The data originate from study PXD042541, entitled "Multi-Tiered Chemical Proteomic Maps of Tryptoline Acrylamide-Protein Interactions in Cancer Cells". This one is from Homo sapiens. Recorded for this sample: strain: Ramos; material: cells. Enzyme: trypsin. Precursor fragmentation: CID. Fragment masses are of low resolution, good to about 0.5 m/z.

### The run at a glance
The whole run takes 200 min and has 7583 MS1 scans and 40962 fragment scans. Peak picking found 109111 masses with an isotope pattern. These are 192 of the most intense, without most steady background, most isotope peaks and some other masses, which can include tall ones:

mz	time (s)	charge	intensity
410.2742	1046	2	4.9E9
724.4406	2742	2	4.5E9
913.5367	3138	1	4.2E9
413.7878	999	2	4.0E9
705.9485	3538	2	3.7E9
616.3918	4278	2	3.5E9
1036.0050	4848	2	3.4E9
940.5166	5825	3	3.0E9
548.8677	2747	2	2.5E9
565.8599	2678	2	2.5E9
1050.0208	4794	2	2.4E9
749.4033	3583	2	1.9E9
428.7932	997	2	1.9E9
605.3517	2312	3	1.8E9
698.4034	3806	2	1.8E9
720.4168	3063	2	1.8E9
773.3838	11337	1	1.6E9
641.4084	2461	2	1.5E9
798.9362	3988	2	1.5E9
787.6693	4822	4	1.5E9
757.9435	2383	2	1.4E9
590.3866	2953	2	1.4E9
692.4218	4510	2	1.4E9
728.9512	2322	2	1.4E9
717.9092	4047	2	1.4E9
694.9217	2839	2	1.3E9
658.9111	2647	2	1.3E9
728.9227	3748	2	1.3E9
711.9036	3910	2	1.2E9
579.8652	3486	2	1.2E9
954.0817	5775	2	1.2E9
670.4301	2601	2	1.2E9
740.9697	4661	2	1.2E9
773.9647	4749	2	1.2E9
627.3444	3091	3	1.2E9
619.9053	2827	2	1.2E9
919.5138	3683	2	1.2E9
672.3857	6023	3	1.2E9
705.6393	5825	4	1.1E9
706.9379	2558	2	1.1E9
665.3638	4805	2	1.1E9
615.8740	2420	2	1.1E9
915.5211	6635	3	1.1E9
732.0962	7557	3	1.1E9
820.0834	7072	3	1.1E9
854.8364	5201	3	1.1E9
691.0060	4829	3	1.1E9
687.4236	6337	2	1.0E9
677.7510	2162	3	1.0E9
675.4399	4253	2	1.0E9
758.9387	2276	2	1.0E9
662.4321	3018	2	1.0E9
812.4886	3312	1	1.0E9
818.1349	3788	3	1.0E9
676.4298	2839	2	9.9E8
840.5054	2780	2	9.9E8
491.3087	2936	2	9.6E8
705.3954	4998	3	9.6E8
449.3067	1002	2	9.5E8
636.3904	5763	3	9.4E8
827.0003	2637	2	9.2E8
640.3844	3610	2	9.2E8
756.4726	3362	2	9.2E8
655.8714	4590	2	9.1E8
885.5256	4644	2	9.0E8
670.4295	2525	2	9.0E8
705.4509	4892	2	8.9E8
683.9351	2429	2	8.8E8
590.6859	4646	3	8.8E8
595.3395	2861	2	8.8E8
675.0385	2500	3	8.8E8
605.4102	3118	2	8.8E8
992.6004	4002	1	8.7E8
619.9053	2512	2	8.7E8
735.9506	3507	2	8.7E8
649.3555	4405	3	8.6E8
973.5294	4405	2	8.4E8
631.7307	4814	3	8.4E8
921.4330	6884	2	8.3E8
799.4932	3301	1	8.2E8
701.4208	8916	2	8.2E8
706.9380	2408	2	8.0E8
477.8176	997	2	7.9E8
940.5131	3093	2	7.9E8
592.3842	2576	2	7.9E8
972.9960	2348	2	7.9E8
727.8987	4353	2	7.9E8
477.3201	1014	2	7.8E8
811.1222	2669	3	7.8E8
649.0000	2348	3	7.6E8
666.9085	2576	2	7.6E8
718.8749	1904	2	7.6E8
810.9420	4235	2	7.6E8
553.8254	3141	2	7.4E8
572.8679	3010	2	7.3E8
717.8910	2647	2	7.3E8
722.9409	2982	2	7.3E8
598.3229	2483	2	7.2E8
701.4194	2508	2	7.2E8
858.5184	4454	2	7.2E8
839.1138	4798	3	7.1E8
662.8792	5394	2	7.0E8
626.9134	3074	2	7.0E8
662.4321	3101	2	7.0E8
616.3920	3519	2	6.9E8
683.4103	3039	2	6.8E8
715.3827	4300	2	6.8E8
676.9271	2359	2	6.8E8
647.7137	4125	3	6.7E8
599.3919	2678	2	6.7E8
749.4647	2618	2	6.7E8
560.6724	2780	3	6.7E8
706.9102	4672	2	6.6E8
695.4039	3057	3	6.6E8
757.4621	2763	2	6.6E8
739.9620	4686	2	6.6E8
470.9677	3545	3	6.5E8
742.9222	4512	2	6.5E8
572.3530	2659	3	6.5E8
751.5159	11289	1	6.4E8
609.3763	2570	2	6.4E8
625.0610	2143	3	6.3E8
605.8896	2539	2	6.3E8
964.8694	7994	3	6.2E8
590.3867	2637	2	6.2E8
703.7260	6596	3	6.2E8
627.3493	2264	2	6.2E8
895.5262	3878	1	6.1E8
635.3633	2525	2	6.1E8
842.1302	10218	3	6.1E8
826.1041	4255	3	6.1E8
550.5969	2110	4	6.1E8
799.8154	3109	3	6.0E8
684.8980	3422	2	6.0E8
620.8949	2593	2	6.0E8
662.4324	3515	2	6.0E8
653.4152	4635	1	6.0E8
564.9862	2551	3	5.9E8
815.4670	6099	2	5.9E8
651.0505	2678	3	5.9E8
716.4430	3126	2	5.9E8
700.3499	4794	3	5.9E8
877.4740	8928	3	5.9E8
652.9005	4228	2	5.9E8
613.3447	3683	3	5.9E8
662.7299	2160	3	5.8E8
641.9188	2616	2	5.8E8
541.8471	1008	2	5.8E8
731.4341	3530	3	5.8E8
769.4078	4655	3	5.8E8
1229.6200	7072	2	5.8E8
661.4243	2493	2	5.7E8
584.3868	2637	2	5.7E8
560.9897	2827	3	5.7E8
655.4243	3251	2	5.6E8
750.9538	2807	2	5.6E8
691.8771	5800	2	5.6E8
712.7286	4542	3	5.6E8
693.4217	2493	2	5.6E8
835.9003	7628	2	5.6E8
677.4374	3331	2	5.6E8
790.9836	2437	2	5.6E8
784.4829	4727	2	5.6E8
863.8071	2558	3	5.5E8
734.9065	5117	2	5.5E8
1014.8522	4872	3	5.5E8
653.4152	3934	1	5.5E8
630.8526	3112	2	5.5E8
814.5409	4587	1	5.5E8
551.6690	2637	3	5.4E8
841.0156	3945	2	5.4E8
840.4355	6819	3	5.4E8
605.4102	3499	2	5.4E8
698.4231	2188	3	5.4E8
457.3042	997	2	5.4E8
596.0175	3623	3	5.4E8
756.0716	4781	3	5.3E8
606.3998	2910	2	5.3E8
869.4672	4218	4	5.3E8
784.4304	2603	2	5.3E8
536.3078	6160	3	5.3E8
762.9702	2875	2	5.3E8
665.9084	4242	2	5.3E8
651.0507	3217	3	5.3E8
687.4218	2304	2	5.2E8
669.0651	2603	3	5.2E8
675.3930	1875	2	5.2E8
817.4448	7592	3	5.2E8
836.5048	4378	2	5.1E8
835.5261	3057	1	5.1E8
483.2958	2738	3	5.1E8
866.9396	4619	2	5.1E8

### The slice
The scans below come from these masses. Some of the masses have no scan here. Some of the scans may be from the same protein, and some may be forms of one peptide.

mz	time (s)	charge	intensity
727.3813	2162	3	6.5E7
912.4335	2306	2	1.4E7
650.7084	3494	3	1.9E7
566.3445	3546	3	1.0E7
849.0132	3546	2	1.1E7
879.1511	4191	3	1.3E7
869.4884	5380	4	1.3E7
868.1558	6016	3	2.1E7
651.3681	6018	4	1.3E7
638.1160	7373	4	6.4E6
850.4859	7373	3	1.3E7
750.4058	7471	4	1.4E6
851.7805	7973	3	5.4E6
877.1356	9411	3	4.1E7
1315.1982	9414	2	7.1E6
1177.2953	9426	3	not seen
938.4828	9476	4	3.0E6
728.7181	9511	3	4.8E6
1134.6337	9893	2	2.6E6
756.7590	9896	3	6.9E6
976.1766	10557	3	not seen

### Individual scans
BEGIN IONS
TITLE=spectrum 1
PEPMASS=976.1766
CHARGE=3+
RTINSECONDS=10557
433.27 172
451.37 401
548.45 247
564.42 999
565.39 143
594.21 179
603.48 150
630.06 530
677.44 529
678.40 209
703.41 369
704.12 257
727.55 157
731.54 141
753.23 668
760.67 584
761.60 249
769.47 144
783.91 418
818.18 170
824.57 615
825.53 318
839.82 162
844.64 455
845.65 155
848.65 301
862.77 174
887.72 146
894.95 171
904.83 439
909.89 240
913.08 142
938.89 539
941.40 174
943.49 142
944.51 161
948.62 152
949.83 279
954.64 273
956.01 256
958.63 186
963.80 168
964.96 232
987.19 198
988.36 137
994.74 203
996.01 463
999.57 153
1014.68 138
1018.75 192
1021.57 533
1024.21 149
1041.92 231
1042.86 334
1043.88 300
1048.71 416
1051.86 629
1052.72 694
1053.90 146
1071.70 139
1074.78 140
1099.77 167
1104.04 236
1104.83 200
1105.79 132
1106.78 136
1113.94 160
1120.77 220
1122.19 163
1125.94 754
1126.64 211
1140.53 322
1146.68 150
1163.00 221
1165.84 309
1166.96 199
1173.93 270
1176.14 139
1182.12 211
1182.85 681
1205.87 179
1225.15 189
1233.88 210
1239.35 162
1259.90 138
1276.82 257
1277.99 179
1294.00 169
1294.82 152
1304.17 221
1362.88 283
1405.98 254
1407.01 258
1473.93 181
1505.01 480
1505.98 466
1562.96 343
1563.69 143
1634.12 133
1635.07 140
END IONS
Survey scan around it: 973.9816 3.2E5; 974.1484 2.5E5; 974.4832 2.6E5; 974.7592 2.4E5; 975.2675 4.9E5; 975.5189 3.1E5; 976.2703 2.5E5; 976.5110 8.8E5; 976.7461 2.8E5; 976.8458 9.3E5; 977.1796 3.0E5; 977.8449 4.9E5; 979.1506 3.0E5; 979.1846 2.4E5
Peak annotations:
| m/z | ion |
|---|---|
| 433.27 | y4 |
| 564.42 | y5 |
| 565.39 | y5+i |
| 677.44 | y6 |
| 678.40 | y6+i |
| 731.54 | b4 |
| 824.57 | y7 |
| 825.53 | y7+i |
| 844.64 | b5 |
| 845.65 | b5+i |
| 938.89 | b14^2 |
| 994.74 | y9 |
| 996.01 | b16^2 |
| 1051.86 | y10 or b17^2 |
| 1125.94 | b18^2 |
| 1165.84 | y11 |
| 1166.96 | y11+i |
| 1205.87 | b8 |
| 1276.82 | b9 |
| 1277.99 | b9+i |
| 1405.98 | b10 |
| 1407.01 | b10+i |
| 1505.01 | b11 |
| 1505.98 | b11+i |
Peptide: (tmtpro)-AIELLMETAEVEQNGGLFIMNGSR (confident, 99%)

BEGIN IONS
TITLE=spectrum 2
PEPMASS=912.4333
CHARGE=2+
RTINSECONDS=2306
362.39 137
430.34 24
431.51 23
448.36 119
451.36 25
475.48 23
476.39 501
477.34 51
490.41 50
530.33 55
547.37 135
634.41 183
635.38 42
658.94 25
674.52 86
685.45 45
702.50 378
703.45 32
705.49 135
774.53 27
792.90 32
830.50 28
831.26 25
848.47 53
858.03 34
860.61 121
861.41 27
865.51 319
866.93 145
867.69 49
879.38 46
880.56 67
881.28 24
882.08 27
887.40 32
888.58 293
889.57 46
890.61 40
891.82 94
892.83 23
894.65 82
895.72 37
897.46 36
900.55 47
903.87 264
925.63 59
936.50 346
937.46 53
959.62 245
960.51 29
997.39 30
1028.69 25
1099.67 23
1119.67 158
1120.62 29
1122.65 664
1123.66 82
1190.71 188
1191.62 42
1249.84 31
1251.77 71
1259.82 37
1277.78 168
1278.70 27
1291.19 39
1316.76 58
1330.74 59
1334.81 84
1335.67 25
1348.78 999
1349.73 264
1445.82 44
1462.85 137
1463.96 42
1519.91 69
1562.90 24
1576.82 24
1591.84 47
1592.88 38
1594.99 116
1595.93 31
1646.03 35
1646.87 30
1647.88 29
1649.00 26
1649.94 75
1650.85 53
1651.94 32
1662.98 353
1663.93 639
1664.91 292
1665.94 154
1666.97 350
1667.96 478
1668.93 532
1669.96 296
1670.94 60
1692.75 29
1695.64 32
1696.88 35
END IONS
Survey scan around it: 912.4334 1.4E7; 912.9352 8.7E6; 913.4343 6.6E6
Peak annotations:
| m/z | ion |
|---|---|
| 362.39 | b1 |
| 448.36 | a2 |
| 476.39 | b2 |
| 477.34 | b2+i |
| 490.41 | y4 |
| 530.33 | y5-NH3 |
| 547.37 | y5 |
| 634.41 | y6 |
| 635.38 | y6+i |
| 674.52 | a4 |
| 685.45 | b4-NH3 |
| 702.50 | b4 |
| 703.45 | b4+i |
| 705.49 | y7 |
| 848.47 | y8-NH3 |
| 860.61 | a5 |
| 865.51 | y8 |
| 888.58 | b5 |
| 889.57 | b5+i |
| 903.87 | precursor-H2O^2 |
| 936.50 | y9 |
| 937.46 | y9+i |
| 959.62 | b6 |
| 960.51 | b6+i |
| 1119.67 | b7 |
| 1120.62 | b7+i |
| 1122.65 | y10 |
| 1123.66 | y10+i |
| 1190.71 | b8 |
| 1191.62 | b8+i |
| 1251.77 | y11 |
| 1277.78 | b9 |
| 1278.70 | b9+i |
| 1316.76 | b10-H2O |
| 1330.74 | y12-H2O |
| 1334.81 | b10 |
| 1335.67 | b10+i |
| 1348.78 | y12 |
| 1349.73 | y12+i |
| 1445.82 | y13-NH3 |
| 1462.85 | y13 |
| 1463.96 | y13+i |
| 1562.90 | b12 |
| 1649.94 | b13 |
| 1650.85 | b13+i |
Peptide: (tmtpro)-GNPEWAC(cam)ASGPMSR (confident, 99%)

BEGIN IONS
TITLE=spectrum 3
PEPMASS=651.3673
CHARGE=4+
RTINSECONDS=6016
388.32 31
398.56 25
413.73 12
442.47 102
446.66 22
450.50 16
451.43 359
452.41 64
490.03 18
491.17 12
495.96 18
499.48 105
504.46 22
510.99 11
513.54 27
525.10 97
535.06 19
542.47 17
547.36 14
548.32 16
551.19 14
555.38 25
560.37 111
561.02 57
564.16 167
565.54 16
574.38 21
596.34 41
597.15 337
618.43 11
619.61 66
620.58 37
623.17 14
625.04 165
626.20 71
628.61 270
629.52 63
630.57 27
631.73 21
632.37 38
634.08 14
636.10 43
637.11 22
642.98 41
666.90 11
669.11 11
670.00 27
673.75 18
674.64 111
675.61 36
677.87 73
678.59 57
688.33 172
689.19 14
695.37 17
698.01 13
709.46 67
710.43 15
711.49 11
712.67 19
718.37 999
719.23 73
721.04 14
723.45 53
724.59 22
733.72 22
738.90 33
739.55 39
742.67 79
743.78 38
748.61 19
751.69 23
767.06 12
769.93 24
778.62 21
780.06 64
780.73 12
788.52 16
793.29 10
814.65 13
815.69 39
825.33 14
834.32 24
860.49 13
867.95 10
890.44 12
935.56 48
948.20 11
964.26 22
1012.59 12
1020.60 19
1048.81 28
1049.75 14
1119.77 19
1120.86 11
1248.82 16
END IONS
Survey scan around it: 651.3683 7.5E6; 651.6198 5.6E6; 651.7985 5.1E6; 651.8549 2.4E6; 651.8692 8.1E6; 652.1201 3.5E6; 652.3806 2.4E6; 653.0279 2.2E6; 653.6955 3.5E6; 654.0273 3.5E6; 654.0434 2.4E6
Peak annotations:
| m/z | ion |
|---|---|
| 442.47 | y2^2 |
| 451.43 | y1 |
| 452.41 | y1+i |
| 499.48 | y3^2 |
| 525.10 | b6^2 |
| 560.37 | b7^2 or b2-H2O |
| 564.16 | y4^2 |
| 625.04 | b8^2 |
| 628.61 | y5^2 |
| 674.64 | b9^2 |
| 709.46 | b3 |
| 710.43 | b3+i |
| 738.90 | b10^2 |
| 742.67 | y7^2 |
| 935.56 | b5 |
Peptide: (tmtpro)-WSMPELAEVEENK(tmtpro)K(tmtpro) (confident, 99%)

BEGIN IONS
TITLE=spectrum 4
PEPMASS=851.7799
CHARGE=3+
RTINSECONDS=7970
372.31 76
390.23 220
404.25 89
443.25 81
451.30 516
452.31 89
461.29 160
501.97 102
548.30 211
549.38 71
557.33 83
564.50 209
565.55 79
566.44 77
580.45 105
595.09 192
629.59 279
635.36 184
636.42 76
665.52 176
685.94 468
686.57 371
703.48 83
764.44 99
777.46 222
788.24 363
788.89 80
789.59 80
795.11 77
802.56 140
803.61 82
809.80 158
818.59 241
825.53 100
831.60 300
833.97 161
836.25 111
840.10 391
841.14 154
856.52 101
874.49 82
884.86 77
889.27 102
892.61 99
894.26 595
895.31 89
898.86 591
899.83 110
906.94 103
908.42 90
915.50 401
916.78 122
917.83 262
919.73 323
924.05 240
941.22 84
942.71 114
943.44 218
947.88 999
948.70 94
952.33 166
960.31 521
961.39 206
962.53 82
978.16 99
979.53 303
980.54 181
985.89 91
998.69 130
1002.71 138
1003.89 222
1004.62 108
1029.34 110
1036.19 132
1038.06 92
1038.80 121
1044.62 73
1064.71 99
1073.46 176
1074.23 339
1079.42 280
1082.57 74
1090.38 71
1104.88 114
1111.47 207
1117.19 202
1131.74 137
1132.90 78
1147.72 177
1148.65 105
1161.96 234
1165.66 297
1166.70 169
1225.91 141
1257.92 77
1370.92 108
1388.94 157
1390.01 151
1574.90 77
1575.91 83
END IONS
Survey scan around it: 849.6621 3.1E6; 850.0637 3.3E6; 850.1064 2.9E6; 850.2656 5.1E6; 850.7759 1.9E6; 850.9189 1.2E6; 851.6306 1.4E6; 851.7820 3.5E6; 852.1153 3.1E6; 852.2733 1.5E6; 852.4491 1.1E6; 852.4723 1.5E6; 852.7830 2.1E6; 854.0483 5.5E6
Peak annotations:
| m/z | ion |
|---|---|
| 372.31 | y4-H2O |
| 390.23 | y4 |
| 404.25 | b1 |
| 443.25 | y5-H2O |
| 461.29 | y5 |
| 548.30 | y6 |
| 549.38 | y6+i |
| 635.36 | y7 |
| 636.42 | y7+i |
| 685.94 | b11-H2O^2 |
| 703.48 | b4 |
| 764.44 | y8 |
| 788.24 | b12^2 |
| 802.56 | b5 |
| 803.61 | b5+i |
| 831.60 | b13^2 |
| 874.49 | y9-H2O |
| 892.61 | y9 |
| 915.50 | b6 |
| 960.31 | b15^2 |
| 979.53 | y10 |
| 980.54 | y10+i |
| 1002.71 | b7 |
| 1003.89 | b16^2 |
| 1082.57 | b18^2 |
| 1111.47 | b19^2 |
| 1131.74 | b8 |
| 1132.90 | b8+i |
| 1161.96 | b20^2 |
| 1165.66 | y11 |
| 1166.70 | y11+i |
| 1257.92 | b10-H2O |
| 1388.94 | b11 |
| 1390.01 | b11+i |
| 1574.90 | b12 |
| 1575.91 | b12+i |
Peptide: (tmtpro)-VALDVLSEGSIWSQESSAGTGR (confident, 99%)

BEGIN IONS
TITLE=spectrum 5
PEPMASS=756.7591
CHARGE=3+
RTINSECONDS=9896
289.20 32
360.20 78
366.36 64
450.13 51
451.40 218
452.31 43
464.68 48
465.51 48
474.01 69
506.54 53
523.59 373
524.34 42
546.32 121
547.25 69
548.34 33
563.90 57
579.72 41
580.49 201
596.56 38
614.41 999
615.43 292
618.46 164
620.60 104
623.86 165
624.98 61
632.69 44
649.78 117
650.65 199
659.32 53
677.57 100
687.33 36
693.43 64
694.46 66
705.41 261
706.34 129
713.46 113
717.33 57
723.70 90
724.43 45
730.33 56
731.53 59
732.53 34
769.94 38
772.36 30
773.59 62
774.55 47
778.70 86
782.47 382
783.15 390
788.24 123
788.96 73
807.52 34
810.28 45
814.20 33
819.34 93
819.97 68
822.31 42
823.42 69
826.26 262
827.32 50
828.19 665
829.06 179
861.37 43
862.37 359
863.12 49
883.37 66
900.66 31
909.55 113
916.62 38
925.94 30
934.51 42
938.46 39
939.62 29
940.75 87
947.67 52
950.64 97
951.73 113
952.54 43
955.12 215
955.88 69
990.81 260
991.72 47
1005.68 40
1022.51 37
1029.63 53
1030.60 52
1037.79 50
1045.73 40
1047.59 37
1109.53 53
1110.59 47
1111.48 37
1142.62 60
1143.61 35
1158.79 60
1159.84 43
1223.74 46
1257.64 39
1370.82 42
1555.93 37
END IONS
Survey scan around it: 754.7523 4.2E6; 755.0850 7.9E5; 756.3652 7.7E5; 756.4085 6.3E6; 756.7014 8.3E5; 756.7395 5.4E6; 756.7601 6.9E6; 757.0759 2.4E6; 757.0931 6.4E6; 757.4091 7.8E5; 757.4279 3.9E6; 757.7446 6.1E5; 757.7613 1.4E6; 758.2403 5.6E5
Peak annotations:
| m/z | ion |
|---|---|
| 451.40 | y1 |
| 452.31 | y1+i |
| 614.41 | y2 |
| 615.43 | y2+i |
| 618.46 | b5 |
| 620.60 | y8^2 or b11-H2O^2 |
| 677.57 | y9^2 |
| 705.41 | b6 |
| 706.34 | b6+i |
| 713.46 | y3 |
| 778.70 | b14^2 |
| 782.47 | y11^2 |
| 826.26 | y12^2 |
| 828.19 | b15^2 |
| 909.55 | b16^2 |
| 1029.63 | b9 |
| 1142.62 | b10 |
| 1143.61 | b10+i |
| 1257.64 | b11 |
| 1370.82 | b12 |
| 1555.93 | b14 |
Peptide: LEFDLSPLNLDIGQVYK(tmtpro) (confident, 99%)

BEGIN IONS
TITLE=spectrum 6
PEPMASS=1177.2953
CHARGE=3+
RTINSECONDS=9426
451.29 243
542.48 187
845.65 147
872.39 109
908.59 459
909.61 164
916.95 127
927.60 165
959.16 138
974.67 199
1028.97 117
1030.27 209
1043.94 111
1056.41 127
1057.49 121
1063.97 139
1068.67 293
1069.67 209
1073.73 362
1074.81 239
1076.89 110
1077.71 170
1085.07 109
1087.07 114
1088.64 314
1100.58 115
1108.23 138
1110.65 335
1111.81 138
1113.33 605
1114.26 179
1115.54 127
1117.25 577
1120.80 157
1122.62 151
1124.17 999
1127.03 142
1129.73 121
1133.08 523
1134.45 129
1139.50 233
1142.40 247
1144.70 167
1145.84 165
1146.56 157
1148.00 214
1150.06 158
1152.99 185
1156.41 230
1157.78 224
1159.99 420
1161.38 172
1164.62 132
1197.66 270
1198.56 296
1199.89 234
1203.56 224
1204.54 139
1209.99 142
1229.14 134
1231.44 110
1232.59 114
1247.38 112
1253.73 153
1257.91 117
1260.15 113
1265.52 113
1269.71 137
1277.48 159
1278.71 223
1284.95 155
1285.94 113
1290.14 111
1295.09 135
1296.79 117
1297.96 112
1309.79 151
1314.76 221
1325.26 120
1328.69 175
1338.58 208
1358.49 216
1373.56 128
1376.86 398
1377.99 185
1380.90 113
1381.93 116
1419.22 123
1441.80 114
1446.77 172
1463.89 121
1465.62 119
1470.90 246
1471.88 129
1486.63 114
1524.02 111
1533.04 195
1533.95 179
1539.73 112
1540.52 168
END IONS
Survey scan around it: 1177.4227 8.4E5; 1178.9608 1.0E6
Peak annotations:
| m/z | ion |
|---|---|
| 845.65 | b5 |
| 908.59 | y6 |
| 909.61 | y6+i |
| 916.95 | b15^2 |
| 974.67 | b6 |
| 1030.27 | b17^2 |
| 1068.67 | y7 |
| 1069.67 | y7+i |
| 1073.73 | b7 or b18^2 |
| 1117.25 | b19^2 |
| 1197.66 | y8 |
| 1231.44 | b21^2 |
| 1296.79 | y9 |
| 1297.96 | y9+i |
| 1376.86 | b10 |
| 1377.99 | b10+i |
| 1470.90 | y11 |
| 1471.88 | y11+i |
Peptide: (tmtpro)-VAEQLEVGM(ox)VGVNEGLISSVEC(cam)PFGGVK(tmtpro) at M+1 (likely, 65%); (tmtpro)-VAEQLEVGM(ox)VGVN(deam)EGLISSVEC(cam)PFGGVK(tmtpro) (unlikely, 15%)
Deamidation and a 13C precursor both add about 1 Da.

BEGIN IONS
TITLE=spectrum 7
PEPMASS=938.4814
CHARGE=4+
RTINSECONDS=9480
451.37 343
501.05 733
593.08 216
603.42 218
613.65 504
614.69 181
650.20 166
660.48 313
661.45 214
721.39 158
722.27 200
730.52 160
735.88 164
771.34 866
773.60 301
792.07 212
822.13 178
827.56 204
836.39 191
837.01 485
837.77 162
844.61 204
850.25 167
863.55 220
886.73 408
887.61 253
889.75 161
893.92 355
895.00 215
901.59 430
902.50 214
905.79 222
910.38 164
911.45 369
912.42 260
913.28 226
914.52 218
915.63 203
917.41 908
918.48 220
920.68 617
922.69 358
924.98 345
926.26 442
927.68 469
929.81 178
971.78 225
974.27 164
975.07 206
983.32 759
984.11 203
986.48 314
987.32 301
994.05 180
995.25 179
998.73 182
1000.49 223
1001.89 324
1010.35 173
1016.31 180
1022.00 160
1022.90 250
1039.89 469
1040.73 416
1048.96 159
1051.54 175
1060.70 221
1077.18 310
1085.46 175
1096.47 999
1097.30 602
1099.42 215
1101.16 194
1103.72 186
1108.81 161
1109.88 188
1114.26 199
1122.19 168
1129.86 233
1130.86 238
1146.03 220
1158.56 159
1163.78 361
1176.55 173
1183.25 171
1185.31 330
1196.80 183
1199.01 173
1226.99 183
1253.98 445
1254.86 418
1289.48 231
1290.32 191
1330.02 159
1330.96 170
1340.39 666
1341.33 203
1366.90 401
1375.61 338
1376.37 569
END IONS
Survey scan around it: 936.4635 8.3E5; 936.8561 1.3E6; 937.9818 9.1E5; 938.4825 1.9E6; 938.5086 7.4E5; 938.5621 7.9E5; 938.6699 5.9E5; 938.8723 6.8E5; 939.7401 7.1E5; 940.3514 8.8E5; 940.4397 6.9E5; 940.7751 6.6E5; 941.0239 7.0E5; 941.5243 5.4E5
Peak annotations:
| m/z | ion |
|---|---|
| 603.42 | b4 |
| 660.48 | b5 |
| 721.39 | y6 |
| 773.60 | b6 |
| 836.39 | y7 |
| 844.61 | y14^2 |
| 893.92 | y23^3 |
| 983.32 | y16^2 |
| 1000.49 | b8 |
| 1039.89 | y17^2 |
| 1096.47 | y18^2 |
| 1146.03 | y19^2 |
| 1196.80 | y20^2 |
| 1253.98 | y21^2 |
| 1340.39 | y23^2 |
| 1375.61 | y24^2 |
Peptide: (tmtpro)-AGGLGINLATADTVIIYDSDWNPHN(deam)DIQAFSR at M+1 (likely, 65%); (tmtpro)-AGGLGINLATADTVIIYDSDWNPHNDIQ(deam)AFSR at M+1 (unlikely, 10%); (tmtpro)-AGGLGINLATADTVIIYDSDWN(deam)PHNDIQAFSR at M+1 (unlikely, 10%)

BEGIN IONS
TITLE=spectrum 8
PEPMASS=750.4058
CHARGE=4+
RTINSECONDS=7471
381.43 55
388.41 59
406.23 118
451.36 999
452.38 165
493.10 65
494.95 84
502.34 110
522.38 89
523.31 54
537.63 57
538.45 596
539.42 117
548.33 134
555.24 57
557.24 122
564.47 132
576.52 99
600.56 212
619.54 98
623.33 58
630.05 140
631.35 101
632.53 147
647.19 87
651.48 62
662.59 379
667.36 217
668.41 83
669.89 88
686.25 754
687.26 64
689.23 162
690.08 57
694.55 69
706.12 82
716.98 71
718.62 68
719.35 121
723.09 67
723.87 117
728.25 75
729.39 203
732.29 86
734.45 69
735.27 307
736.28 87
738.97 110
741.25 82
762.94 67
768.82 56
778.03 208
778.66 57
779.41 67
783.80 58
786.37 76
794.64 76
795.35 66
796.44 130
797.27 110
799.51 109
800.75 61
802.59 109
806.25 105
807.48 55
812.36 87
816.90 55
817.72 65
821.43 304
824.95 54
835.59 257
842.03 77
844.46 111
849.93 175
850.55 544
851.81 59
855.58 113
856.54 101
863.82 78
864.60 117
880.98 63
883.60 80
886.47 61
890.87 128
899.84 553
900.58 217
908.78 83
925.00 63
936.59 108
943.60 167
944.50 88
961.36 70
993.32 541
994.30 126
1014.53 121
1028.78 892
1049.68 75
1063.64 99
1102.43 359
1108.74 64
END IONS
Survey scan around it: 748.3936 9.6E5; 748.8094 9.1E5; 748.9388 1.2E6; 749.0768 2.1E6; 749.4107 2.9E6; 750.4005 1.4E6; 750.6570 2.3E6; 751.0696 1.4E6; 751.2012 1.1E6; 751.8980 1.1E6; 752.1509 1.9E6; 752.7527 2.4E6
Peak annotations:
| m/z | ion |
|---|---|
| 451.36 | y1 |
| 452.38 | y1+i |
| 538.45 | y2 |
| 539.42 | y2+i |
| 619.54 | b8^2 |
| 667.36 | y3 |
| 668.41 | y3+i |
| 796.44 | y4 |
| 835.59 | b9^2 |
| 850.55 | b5 |
| 899.84 | b10^2 |
| 943.60 | y5 |
| 944.50 | y5+i |
| 993.32 | b11^2 |
| 1014.53 | y6 |
| 1028.78 | b12^2 |
| 1102.43 | b13^2 |
| 1108.74 | b7 |
Peptide: (tmtpro)-LFLDGEEEK(tmtpro)EWAFEESK(tmtpro) (confident, 99%)

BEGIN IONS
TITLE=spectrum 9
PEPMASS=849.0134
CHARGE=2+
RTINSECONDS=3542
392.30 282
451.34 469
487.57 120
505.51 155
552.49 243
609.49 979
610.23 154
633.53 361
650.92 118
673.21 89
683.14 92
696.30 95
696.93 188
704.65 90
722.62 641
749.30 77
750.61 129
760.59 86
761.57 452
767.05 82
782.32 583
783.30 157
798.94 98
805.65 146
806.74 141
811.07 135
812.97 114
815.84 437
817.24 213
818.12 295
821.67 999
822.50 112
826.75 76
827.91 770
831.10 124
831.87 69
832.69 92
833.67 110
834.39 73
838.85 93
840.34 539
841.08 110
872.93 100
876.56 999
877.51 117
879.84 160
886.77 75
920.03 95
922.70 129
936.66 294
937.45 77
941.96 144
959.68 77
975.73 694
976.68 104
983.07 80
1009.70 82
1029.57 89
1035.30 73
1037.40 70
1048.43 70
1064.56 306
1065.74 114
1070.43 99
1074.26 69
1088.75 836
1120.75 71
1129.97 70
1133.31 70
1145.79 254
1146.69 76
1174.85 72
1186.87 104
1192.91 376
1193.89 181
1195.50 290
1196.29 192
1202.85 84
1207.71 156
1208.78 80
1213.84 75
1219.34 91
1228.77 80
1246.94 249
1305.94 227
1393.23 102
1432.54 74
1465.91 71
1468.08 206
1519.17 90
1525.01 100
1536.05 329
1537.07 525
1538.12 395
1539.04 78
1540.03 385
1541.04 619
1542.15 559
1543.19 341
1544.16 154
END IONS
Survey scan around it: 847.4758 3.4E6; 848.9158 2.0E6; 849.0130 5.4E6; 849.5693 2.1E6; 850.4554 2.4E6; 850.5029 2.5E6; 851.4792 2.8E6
Peak annotations:
| m/z | ion |
|---|---|
| 392.30 | b1 |
| 451.34 | y1 |
| 505.51 | b2 |
| 552.49 | y2 |
| 609.49 | y3 |
| 633.53 | b3 |
| 722.62 | y4 |
| 761.57 | b4 |
| 821.67 | y5 |
| 822.50 | y5+i |
| 840.34 | precursor-H2O^2 |
| 876.56 | b5 |
| 877.51 | b5+i |
| 936.66 | y6 |
| 975.73 | b6 |
| 976.68 | b6+i |
| 1064.56 | y7 |
| 1065.74 | y7+i |
| 1088.75 | b7 |
| 1145.79 | b8 |
| 1146.69 | b8+i |
| 1174.85 | y8-H2O |
| 1192.91 | y8 |
| 1193.89 | y8+i |
| 1228.77 | b9-H2O |
| 1246.94 | b9 |
| 1305.94 | y9 |
Peptide: (tmtpro)-SIQQDVLGTK(tmtpro) (confident, 99%)

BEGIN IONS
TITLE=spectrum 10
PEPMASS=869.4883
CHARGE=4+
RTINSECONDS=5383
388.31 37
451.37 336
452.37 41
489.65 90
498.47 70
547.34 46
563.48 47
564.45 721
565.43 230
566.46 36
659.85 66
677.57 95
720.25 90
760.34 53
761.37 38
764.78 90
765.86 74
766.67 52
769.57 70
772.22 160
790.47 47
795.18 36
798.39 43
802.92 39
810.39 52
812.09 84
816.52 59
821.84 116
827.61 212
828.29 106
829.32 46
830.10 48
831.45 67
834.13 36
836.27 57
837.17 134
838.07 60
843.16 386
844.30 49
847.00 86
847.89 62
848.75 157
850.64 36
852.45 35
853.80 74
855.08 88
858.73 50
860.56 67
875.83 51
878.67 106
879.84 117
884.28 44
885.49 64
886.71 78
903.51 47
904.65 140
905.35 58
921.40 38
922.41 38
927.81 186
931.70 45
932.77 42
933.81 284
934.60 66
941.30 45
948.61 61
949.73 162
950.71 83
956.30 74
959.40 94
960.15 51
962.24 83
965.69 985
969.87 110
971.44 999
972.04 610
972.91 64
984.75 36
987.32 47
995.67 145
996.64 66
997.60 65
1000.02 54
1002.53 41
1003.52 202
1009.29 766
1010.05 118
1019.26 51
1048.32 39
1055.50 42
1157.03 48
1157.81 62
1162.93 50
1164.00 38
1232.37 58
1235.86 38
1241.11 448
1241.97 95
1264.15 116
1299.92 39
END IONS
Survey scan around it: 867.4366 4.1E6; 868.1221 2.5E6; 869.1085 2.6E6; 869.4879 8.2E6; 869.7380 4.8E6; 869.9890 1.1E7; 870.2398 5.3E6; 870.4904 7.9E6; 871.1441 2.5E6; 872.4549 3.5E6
Peak annotations:
| m/z | ion |
|---|---|
| 451.37 | y1 |
| 452.37 | y1+i |
| 563.48 | b5 |
| 564.45 | y2 |
| 565.43 | y2+i |
| 677.57 | y3 |
| 720.25 | b10^2 |
| 764.78 | y4 |
| 772.22 | b15^3 |
| 821.84 | y5 or y19-H2O^3 |
| 843.16 | b18^3 |
| 878.67 | y6 |
| 904.65 | b21^3 |
| 931.70 | y7-H2O |
| 933.81 | b22^3 |
| 949.73 | y7 |
| 950.71 | y7+i |
| 969.87 | y14^2 |
| 971.44 | b23^3 |
| 972.04 | y20^3 |
| 995.67 | b6 |
| 996.64 | b6+i |
| 1009.29 | b24^3 |
| 1019.26 | y15^2 |
| 1162.93 | y10 |
| 1241.11 | y19^2 |
| 1264.15 | b18^2 |
Peptide: SFDVNK(tmtpro)PGC(cam)EVDDLK(tmtpro)GGVAGGSILK(tmtpro) (confident, 99%)

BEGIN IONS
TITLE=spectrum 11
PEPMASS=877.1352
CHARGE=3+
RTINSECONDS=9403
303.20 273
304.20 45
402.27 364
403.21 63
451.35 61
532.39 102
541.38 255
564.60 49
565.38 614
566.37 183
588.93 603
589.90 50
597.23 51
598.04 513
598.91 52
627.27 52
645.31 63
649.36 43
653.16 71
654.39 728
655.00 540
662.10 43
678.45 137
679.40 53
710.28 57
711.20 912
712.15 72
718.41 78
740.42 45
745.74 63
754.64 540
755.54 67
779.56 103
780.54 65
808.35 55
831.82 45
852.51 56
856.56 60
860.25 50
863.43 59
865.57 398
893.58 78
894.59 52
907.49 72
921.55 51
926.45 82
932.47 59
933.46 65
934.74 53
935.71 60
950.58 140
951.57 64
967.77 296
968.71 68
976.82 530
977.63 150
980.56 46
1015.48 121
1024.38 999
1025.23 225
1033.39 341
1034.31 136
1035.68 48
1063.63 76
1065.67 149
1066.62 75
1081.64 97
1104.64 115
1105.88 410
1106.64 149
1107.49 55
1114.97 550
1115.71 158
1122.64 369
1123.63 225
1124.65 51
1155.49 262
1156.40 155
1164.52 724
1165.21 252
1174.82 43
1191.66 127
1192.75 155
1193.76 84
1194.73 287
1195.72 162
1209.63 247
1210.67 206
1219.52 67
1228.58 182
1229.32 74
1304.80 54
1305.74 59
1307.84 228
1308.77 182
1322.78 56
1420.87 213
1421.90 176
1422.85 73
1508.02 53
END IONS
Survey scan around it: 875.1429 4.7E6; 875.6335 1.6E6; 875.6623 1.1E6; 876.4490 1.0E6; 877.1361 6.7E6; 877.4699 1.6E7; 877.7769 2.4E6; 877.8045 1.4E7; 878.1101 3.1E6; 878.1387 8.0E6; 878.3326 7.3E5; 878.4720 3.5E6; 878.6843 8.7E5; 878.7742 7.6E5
Peak annotations:
| m/z | ion |
|---|---|
| 303.20 | y3 |
| 402.27 | y4 |
| 403.21 | y4+i |
| 541.38 | b7^2 |
| 565.38 | y5 |
| 566.37 | y5+i |
| 598.04 | b8^2 |
| 654.39 | b9^2 |
| 662.10 | y13^2 |
| 678.45 | y6 |
| 679.40 | y6+i |
| 711.20 | b10^2 |
| 754.64 | b11^2 |
| 779.56 | y7 |
| 780.54 | y7+i |
| 865.57 | b5 |
| 893.58 | y8 |
| 894.59 | y8+i |
| 926.45 | b15^2 |
| 950.58 | y9 |
| 951.57 | y9+i |
| 967.77 | b16-H2O^2 |
| 976.82 | b16^2 |
| 980.56 | b6 |
| 1024.38 | b17-H2O^2 |
| 1033.39 | b17^2 |
| 1063.63 | b7-H2O |
| 1065.67 | y10 |
| 1066.62 | y10+i |
| 1081.64 | b7 |
| 1104.64 | y11-H2O |
| 1105.88 | b18-H2O^2 |
| 1114.97 | b18^2 |
| 1122.64 | y11 |
| 1123.63 | y11+i |
| 1164.52 | b19^2 |
| 1191.66 | y12-H2O |
| 1192.75 | b20^2 |
| 1194.73 | b8 |
| 1195.72 | b8+i |
| 1209.63 | y12 |
| 1210.67 | y12+i |
| 1228.58 | b21^2 |
| 1305.74 | y13-NH3 |
| 1307.84 | b9 |
| 1308.77 | b9+i |
| 1322.78 | y13 |
| 1420.87 | b10 |
| 1421.90 | b10+i |
| 1508.02 | b11 |
Peptide: (tmtpro)-GLQDFDTLLLSGDGNTLYVGAR (confident, 99%)

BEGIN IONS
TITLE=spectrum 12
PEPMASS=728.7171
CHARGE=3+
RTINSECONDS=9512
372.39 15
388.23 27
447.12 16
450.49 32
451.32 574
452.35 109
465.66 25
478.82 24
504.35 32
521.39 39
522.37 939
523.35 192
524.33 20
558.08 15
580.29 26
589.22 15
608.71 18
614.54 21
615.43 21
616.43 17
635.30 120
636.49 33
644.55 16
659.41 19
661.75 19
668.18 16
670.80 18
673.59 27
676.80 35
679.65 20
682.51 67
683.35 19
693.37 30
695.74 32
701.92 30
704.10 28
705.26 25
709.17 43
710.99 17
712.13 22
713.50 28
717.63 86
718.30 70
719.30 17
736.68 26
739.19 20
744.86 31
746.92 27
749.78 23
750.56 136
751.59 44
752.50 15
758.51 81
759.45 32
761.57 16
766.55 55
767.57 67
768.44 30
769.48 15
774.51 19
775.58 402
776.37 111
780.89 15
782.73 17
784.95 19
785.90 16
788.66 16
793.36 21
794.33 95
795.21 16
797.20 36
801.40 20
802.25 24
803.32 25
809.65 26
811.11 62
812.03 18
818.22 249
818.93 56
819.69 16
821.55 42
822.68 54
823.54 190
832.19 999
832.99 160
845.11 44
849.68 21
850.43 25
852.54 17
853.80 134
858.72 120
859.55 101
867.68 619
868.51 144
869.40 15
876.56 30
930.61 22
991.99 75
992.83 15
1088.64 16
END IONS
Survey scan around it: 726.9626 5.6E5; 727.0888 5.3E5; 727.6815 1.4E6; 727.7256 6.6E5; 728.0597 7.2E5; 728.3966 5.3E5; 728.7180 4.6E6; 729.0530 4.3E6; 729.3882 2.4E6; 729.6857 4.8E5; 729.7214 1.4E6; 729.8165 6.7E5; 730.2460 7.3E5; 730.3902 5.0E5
Peak annotations:
| m/z | ion |
|---|---|
| 451.32 | y1 |
| 452.35 | y1+i |
| 522.37 | y2 |
| 523.35 | y2+i |
| 635.30 | y3 |
| 636.49 | y3+i |
| 717.63 | b12^2 |
| 750.56 | y4 |
| 751.59 | y4+i |
| 775.58 | b13^2 |
| 821.55 | y5 |
| 832.19 | b14^2 |
| 867.68 | b15^2 |
Peptide: FHNLEGFLEEFADIAK(tmtpro) (possible, 40%)

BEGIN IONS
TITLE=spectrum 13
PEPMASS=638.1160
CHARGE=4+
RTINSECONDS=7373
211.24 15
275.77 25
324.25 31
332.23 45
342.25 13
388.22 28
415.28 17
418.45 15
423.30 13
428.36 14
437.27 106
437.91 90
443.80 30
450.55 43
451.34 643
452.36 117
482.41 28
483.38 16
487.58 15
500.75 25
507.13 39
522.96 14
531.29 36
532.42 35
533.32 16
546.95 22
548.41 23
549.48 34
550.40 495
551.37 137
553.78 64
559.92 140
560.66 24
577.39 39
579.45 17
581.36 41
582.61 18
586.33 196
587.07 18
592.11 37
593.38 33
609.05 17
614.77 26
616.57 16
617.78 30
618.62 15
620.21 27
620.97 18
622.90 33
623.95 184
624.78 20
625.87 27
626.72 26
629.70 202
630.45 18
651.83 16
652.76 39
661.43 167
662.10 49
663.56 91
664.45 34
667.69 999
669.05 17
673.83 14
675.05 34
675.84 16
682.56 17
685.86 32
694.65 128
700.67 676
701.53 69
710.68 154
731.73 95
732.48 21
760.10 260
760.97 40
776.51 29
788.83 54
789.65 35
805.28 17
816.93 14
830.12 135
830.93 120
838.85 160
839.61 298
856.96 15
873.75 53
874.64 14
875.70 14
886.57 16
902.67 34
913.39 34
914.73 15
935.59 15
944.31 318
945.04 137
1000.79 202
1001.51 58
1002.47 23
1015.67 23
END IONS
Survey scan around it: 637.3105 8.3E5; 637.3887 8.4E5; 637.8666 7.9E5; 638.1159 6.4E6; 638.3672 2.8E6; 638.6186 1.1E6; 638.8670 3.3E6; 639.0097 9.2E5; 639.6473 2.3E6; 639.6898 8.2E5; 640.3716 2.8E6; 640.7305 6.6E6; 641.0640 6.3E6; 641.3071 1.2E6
Peak annotations:
| m/z | ion |
|---|---|
| 437.27 | y5^2 |
| 451.34 | y1 |
| 452.36 | y1+i |
| 550.40 | y2 |
| 551.37 | y2+i |
| 663.56 | y3 |
| 664.45 | y3+i |
| 710.68 | b9^2 |
| 760.10 | b10^2 |
| 776.51 | y4 |
| 830.12 | b12-H2O^2 |
| 838.85 | b12^2 |
| 873.75 | y5 |
| 874.64 | y5+i |
| 944.31 | b14^2 |
| 1000.79 | b15^2 |
Peptide: (tmtpro)-DHFLMDEQVVGTPLLVK(tmtpro) (confident, 99%)

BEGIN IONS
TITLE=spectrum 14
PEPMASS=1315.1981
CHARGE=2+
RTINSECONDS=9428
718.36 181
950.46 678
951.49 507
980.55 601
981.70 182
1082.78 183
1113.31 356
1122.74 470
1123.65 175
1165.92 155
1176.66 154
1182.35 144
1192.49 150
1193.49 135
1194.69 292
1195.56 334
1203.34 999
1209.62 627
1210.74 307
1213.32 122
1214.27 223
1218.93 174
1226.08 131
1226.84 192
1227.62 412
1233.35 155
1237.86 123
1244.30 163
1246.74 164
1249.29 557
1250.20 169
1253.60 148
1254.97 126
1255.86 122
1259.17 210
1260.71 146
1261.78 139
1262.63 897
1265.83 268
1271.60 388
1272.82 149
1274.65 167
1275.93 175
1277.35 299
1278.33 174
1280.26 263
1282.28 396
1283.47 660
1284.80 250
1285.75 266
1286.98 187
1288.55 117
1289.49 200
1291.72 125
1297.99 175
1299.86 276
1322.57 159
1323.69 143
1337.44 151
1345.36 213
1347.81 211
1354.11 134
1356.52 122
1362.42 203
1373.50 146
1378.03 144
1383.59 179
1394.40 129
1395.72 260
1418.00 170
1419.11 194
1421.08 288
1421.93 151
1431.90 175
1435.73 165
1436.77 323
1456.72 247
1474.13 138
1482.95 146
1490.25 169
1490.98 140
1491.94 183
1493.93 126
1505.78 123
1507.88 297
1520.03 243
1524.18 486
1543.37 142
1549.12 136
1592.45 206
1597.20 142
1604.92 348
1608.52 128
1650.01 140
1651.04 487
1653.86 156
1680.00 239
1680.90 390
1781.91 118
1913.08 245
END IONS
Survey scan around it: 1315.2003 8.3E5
Same neutral mass as scan 11, at another charge and at about the same time. The peaks in common include scan 11's b6, b8, b11, y9, y11, y12 and y13.
Peak annotations:
| m/z | ion |
|---|---|
| 718.36 | b4 |
| 950.46 | y9 |
| 951.49 | y9+i |
| 980.55 | b6 |
| 981.70 | b6+i |
| 1122.74 | y11 |
| 1123.65 | y11+i |
| 1176.66 | b8-H2O |
| 1194.69 | b8 |
| 1209.62 | y12 |
| 1210.74 | y12+i |
| 1322.57 | y13 |
| 1323.69 | y13+i |
| 1435.73 | y14 |
| 1507.88 | b11 |
| 1650.01 | y16 |
| 1680.00 | b13 |
Peptide: (tmtpro)-GLQDFDTLLLSGDGNTLYVGAR (probable, 90%)

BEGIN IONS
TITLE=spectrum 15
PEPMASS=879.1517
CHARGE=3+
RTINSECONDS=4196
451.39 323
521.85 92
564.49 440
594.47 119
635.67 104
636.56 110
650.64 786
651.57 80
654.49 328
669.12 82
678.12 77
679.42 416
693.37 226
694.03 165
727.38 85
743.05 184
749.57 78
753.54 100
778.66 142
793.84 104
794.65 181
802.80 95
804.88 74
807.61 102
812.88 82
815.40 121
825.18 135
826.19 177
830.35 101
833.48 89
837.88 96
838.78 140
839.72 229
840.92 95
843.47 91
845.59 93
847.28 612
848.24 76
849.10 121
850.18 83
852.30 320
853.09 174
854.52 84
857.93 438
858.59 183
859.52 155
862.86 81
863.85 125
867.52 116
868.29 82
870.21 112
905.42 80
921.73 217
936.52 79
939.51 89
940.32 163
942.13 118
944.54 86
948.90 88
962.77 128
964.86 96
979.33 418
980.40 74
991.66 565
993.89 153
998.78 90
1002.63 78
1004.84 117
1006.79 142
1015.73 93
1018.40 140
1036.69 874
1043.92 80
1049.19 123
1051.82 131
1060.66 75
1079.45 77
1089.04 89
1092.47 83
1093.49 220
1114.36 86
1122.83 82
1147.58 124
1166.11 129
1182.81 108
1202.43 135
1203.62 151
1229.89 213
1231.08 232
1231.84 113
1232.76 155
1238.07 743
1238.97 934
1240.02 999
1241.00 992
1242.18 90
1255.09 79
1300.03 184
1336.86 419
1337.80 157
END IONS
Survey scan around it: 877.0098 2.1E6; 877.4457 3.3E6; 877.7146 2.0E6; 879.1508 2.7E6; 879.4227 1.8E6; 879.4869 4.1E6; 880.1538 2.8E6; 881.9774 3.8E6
Peak annotations:
| m/z | ion |
|---|---|
| 451.39 | y1 |
| 564.49 | y2 |
| 650.64 | b6^2 |
| 654.49 | b3 |
| 669.12 | y9^2 |
| 679.42 | y3 |
| 753.54 | b4 |
| 794.65 | y4 |
| 807.61 | b9^2 |
| 867.52 | b5 |
| 921.73 | b11^2 |
| 942.13 | y11^2 |
| 979.33 | b12^2 |
| 991.66 | y12^2 |
| 1036.69 | b13^2 |
| 1049.19 | y13^2 |
| 1093.49 | b14^2 |
| 1122.83 | y14^2 |
| 1182.81 | y7 |
| 1300.03 | b6 |
| 1336.86 | y9 |
| 1337.80 | y9+i |
Peptide: (tmtpro)-SFDVNK(tmtpro)PGC(cam)EVDDLK(tmtpro) (confident, 99%)

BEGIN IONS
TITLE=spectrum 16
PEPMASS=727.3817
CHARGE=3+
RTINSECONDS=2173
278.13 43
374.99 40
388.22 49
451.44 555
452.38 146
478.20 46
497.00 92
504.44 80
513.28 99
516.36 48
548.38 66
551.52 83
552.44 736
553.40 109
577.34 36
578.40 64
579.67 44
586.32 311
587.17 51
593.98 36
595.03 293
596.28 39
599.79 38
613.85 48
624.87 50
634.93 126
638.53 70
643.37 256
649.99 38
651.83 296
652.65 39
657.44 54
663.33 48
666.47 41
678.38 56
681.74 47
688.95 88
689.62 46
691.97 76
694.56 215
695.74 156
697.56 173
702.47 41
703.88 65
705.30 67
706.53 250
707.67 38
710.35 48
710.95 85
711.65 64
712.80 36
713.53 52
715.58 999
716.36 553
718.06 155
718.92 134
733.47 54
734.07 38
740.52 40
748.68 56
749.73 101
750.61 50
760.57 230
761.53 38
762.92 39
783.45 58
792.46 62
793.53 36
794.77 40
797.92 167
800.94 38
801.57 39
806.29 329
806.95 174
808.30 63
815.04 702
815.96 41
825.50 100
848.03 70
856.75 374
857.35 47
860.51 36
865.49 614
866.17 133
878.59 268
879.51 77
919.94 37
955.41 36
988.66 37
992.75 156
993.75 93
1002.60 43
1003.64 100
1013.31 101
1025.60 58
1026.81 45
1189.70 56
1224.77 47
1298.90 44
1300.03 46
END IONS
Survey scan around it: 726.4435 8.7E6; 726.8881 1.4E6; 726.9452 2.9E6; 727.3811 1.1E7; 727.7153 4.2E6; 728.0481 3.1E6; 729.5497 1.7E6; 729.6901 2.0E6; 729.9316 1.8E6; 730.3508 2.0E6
Peak annotations:
| m/z | ion |
|---|---|
| 451.44 | y1 |
| 452.38 | y1+i |
| 497.00 | y5^2 |
| 513.28 | b6^2 |
| 548.38 | b2 |
| 552.44 | y2 |
| 553.40 | y2+i |
| 578.40 | y6^2 |
| 595.03 | b7^2 |
| 651.83 | b8^2 |
| 694.56 | b3-NH3 |
| 697.56 | y3-H2O |
| 711.65 | b3 |
| 712.80 | b3+i |
| 715.58 | y3 |
| 733.47 | b9^2 |
| 815.04 | b10^2 |
| 825.50 | b4 |
| 856.75 | b11-H2O^2 |
| 865.49 | b11^2 |
| 878.59 | y4 |
| 879.51 | y4+i |
| 992.75 | y5 |
| 993.75 | y5+i |
| 1025.60 | b6 |
Peptide: K(tmtpro)DYNEAYNYYTK(tmtpro) (likely, 80%); (tmtpro)-KDYNEAYNYYTK(tmtpro) (unlikely, 15%)
Positional isomers that this scan does not fully resolve.

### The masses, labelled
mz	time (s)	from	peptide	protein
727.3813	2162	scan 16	K(tmtpro)DYNEAYNYYTK(tmtpro) (site uncertain)	DNAJC7
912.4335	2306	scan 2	(tmtpro)-GNPEWAC(cam)ASGPMSR	SEMA4A
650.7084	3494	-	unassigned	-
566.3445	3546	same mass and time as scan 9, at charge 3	(tmtpro)-SIQQDVLGTK(tmtpro)	PWWP3A
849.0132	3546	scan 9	(tmtpro)-SIQQDVLGTK(tmtpro)	PWWP3A
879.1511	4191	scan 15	(tmtpro)-SFDVNK(tmtpro)PGC(cam)EVDDLK(tmtpro)	EIF2S3 (or a close relative)
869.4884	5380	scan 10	SFDVNK(tmtpro)PGC(cam)EVDDLK(tmtpro)GGVAGGSILK(tmtpro)	EIF2S3 (or a close relative)
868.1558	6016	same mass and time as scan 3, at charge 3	(tmtpro)-WSMPELAEVEENK(tmtpro)K(tmtpro)	CHD4
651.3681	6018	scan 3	(tmtpro)-WSMPELAEVEENK(tmtpro)K(tmtpro)	CHD4
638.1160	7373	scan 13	(tmtpro)-DHFLMDEQVVGTPLLVK(tmtpro)	SEMA4A
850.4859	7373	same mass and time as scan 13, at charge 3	(tmtpro)-DHFLMDEQVVGTPLLVK(tmtpro)	SEMA4A
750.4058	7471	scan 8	(tmtpro)-LFLDGEEEK(tmtpro)EWAFEESK(tmtpro)	AASDHPPT
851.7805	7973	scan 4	(tmtpro)-VALDVLSEGSIWSQESSAGTGR	PWWP3A
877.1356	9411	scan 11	(tmtpro)-GLQDFDTLLLSGDGNTLYVGAR	SEMA4A
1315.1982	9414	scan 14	(tmtpro)-GLQDFDTLLLSGDGNTLYVGAR	SEMA4A
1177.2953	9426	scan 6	(tmtpro)-VAEQLEVGM(ox)VGVNEGLISSVEC(cam)PFGGVK(tmtpro) at M+1 (uncertain)	ALDH5A1, if the peptide is right
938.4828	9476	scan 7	(tmtpro)-AGGLGINLATADTVIIYDSDWNPHN(deam)DIQAFSR at M+1 (uncertain)	CHD4 (or a close relative)
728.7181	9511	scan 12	FHNLEGFLEEFADIAK(tmtpro) (only a guess)	CHD4, if the peptide is right
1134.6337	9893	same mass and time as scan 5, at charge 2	LEFDLSPLNLDIGQVYK(tmtpro)	AASDHPPT
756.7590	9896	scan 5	LEFDLSPLNLDIGQVYK(tmtpro)	AASDHPPT
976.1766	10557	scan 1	(tmtpro)-AIELLMETAEVEQNGGLFIMNGSR	PHAX

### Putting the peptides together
- Scans 2, 11, 13 and 14: 3 peptides of Semaphorin-4A (SEMA4A, Q9H3S1). These scans cover residues 60-81, 394-410 and 541-554 of its 761 residues.
- Scans 3 and 7: 2 peptides of Chromodomain-helicase-DNA-binding protein 4 (CHD4, Q14839). These scans cover residues 1128-1159 and 1516-1529 of its 1912 residues. 1 of the peptides could also come from a close relative. Scan 12 may belong here too.
- Scans 4 and 9: 2 peptides of PWWP domain-containing DNA repair factor 3A (PWWP3A, Q2TAK8). These scans cover residues 93-114 and 523-532 of its 710 residues.
- Scans 5 and 8: 2 peptides of L-aminoadipate-semialdehyde dehydrogenase-phosphopantetheinyl transferase (AASDHPPT, Q9NRN7). These scans cover residues 198-214 and 218-234 of its 309 residues.
- Scans 10 and 15: 2 peptides of Eukaryotic translation initiation factor 2 subunit 3 (EIF2S3, P41091). These scans cover residues 261-285 of its 472 residues. Each could also come from a close relative.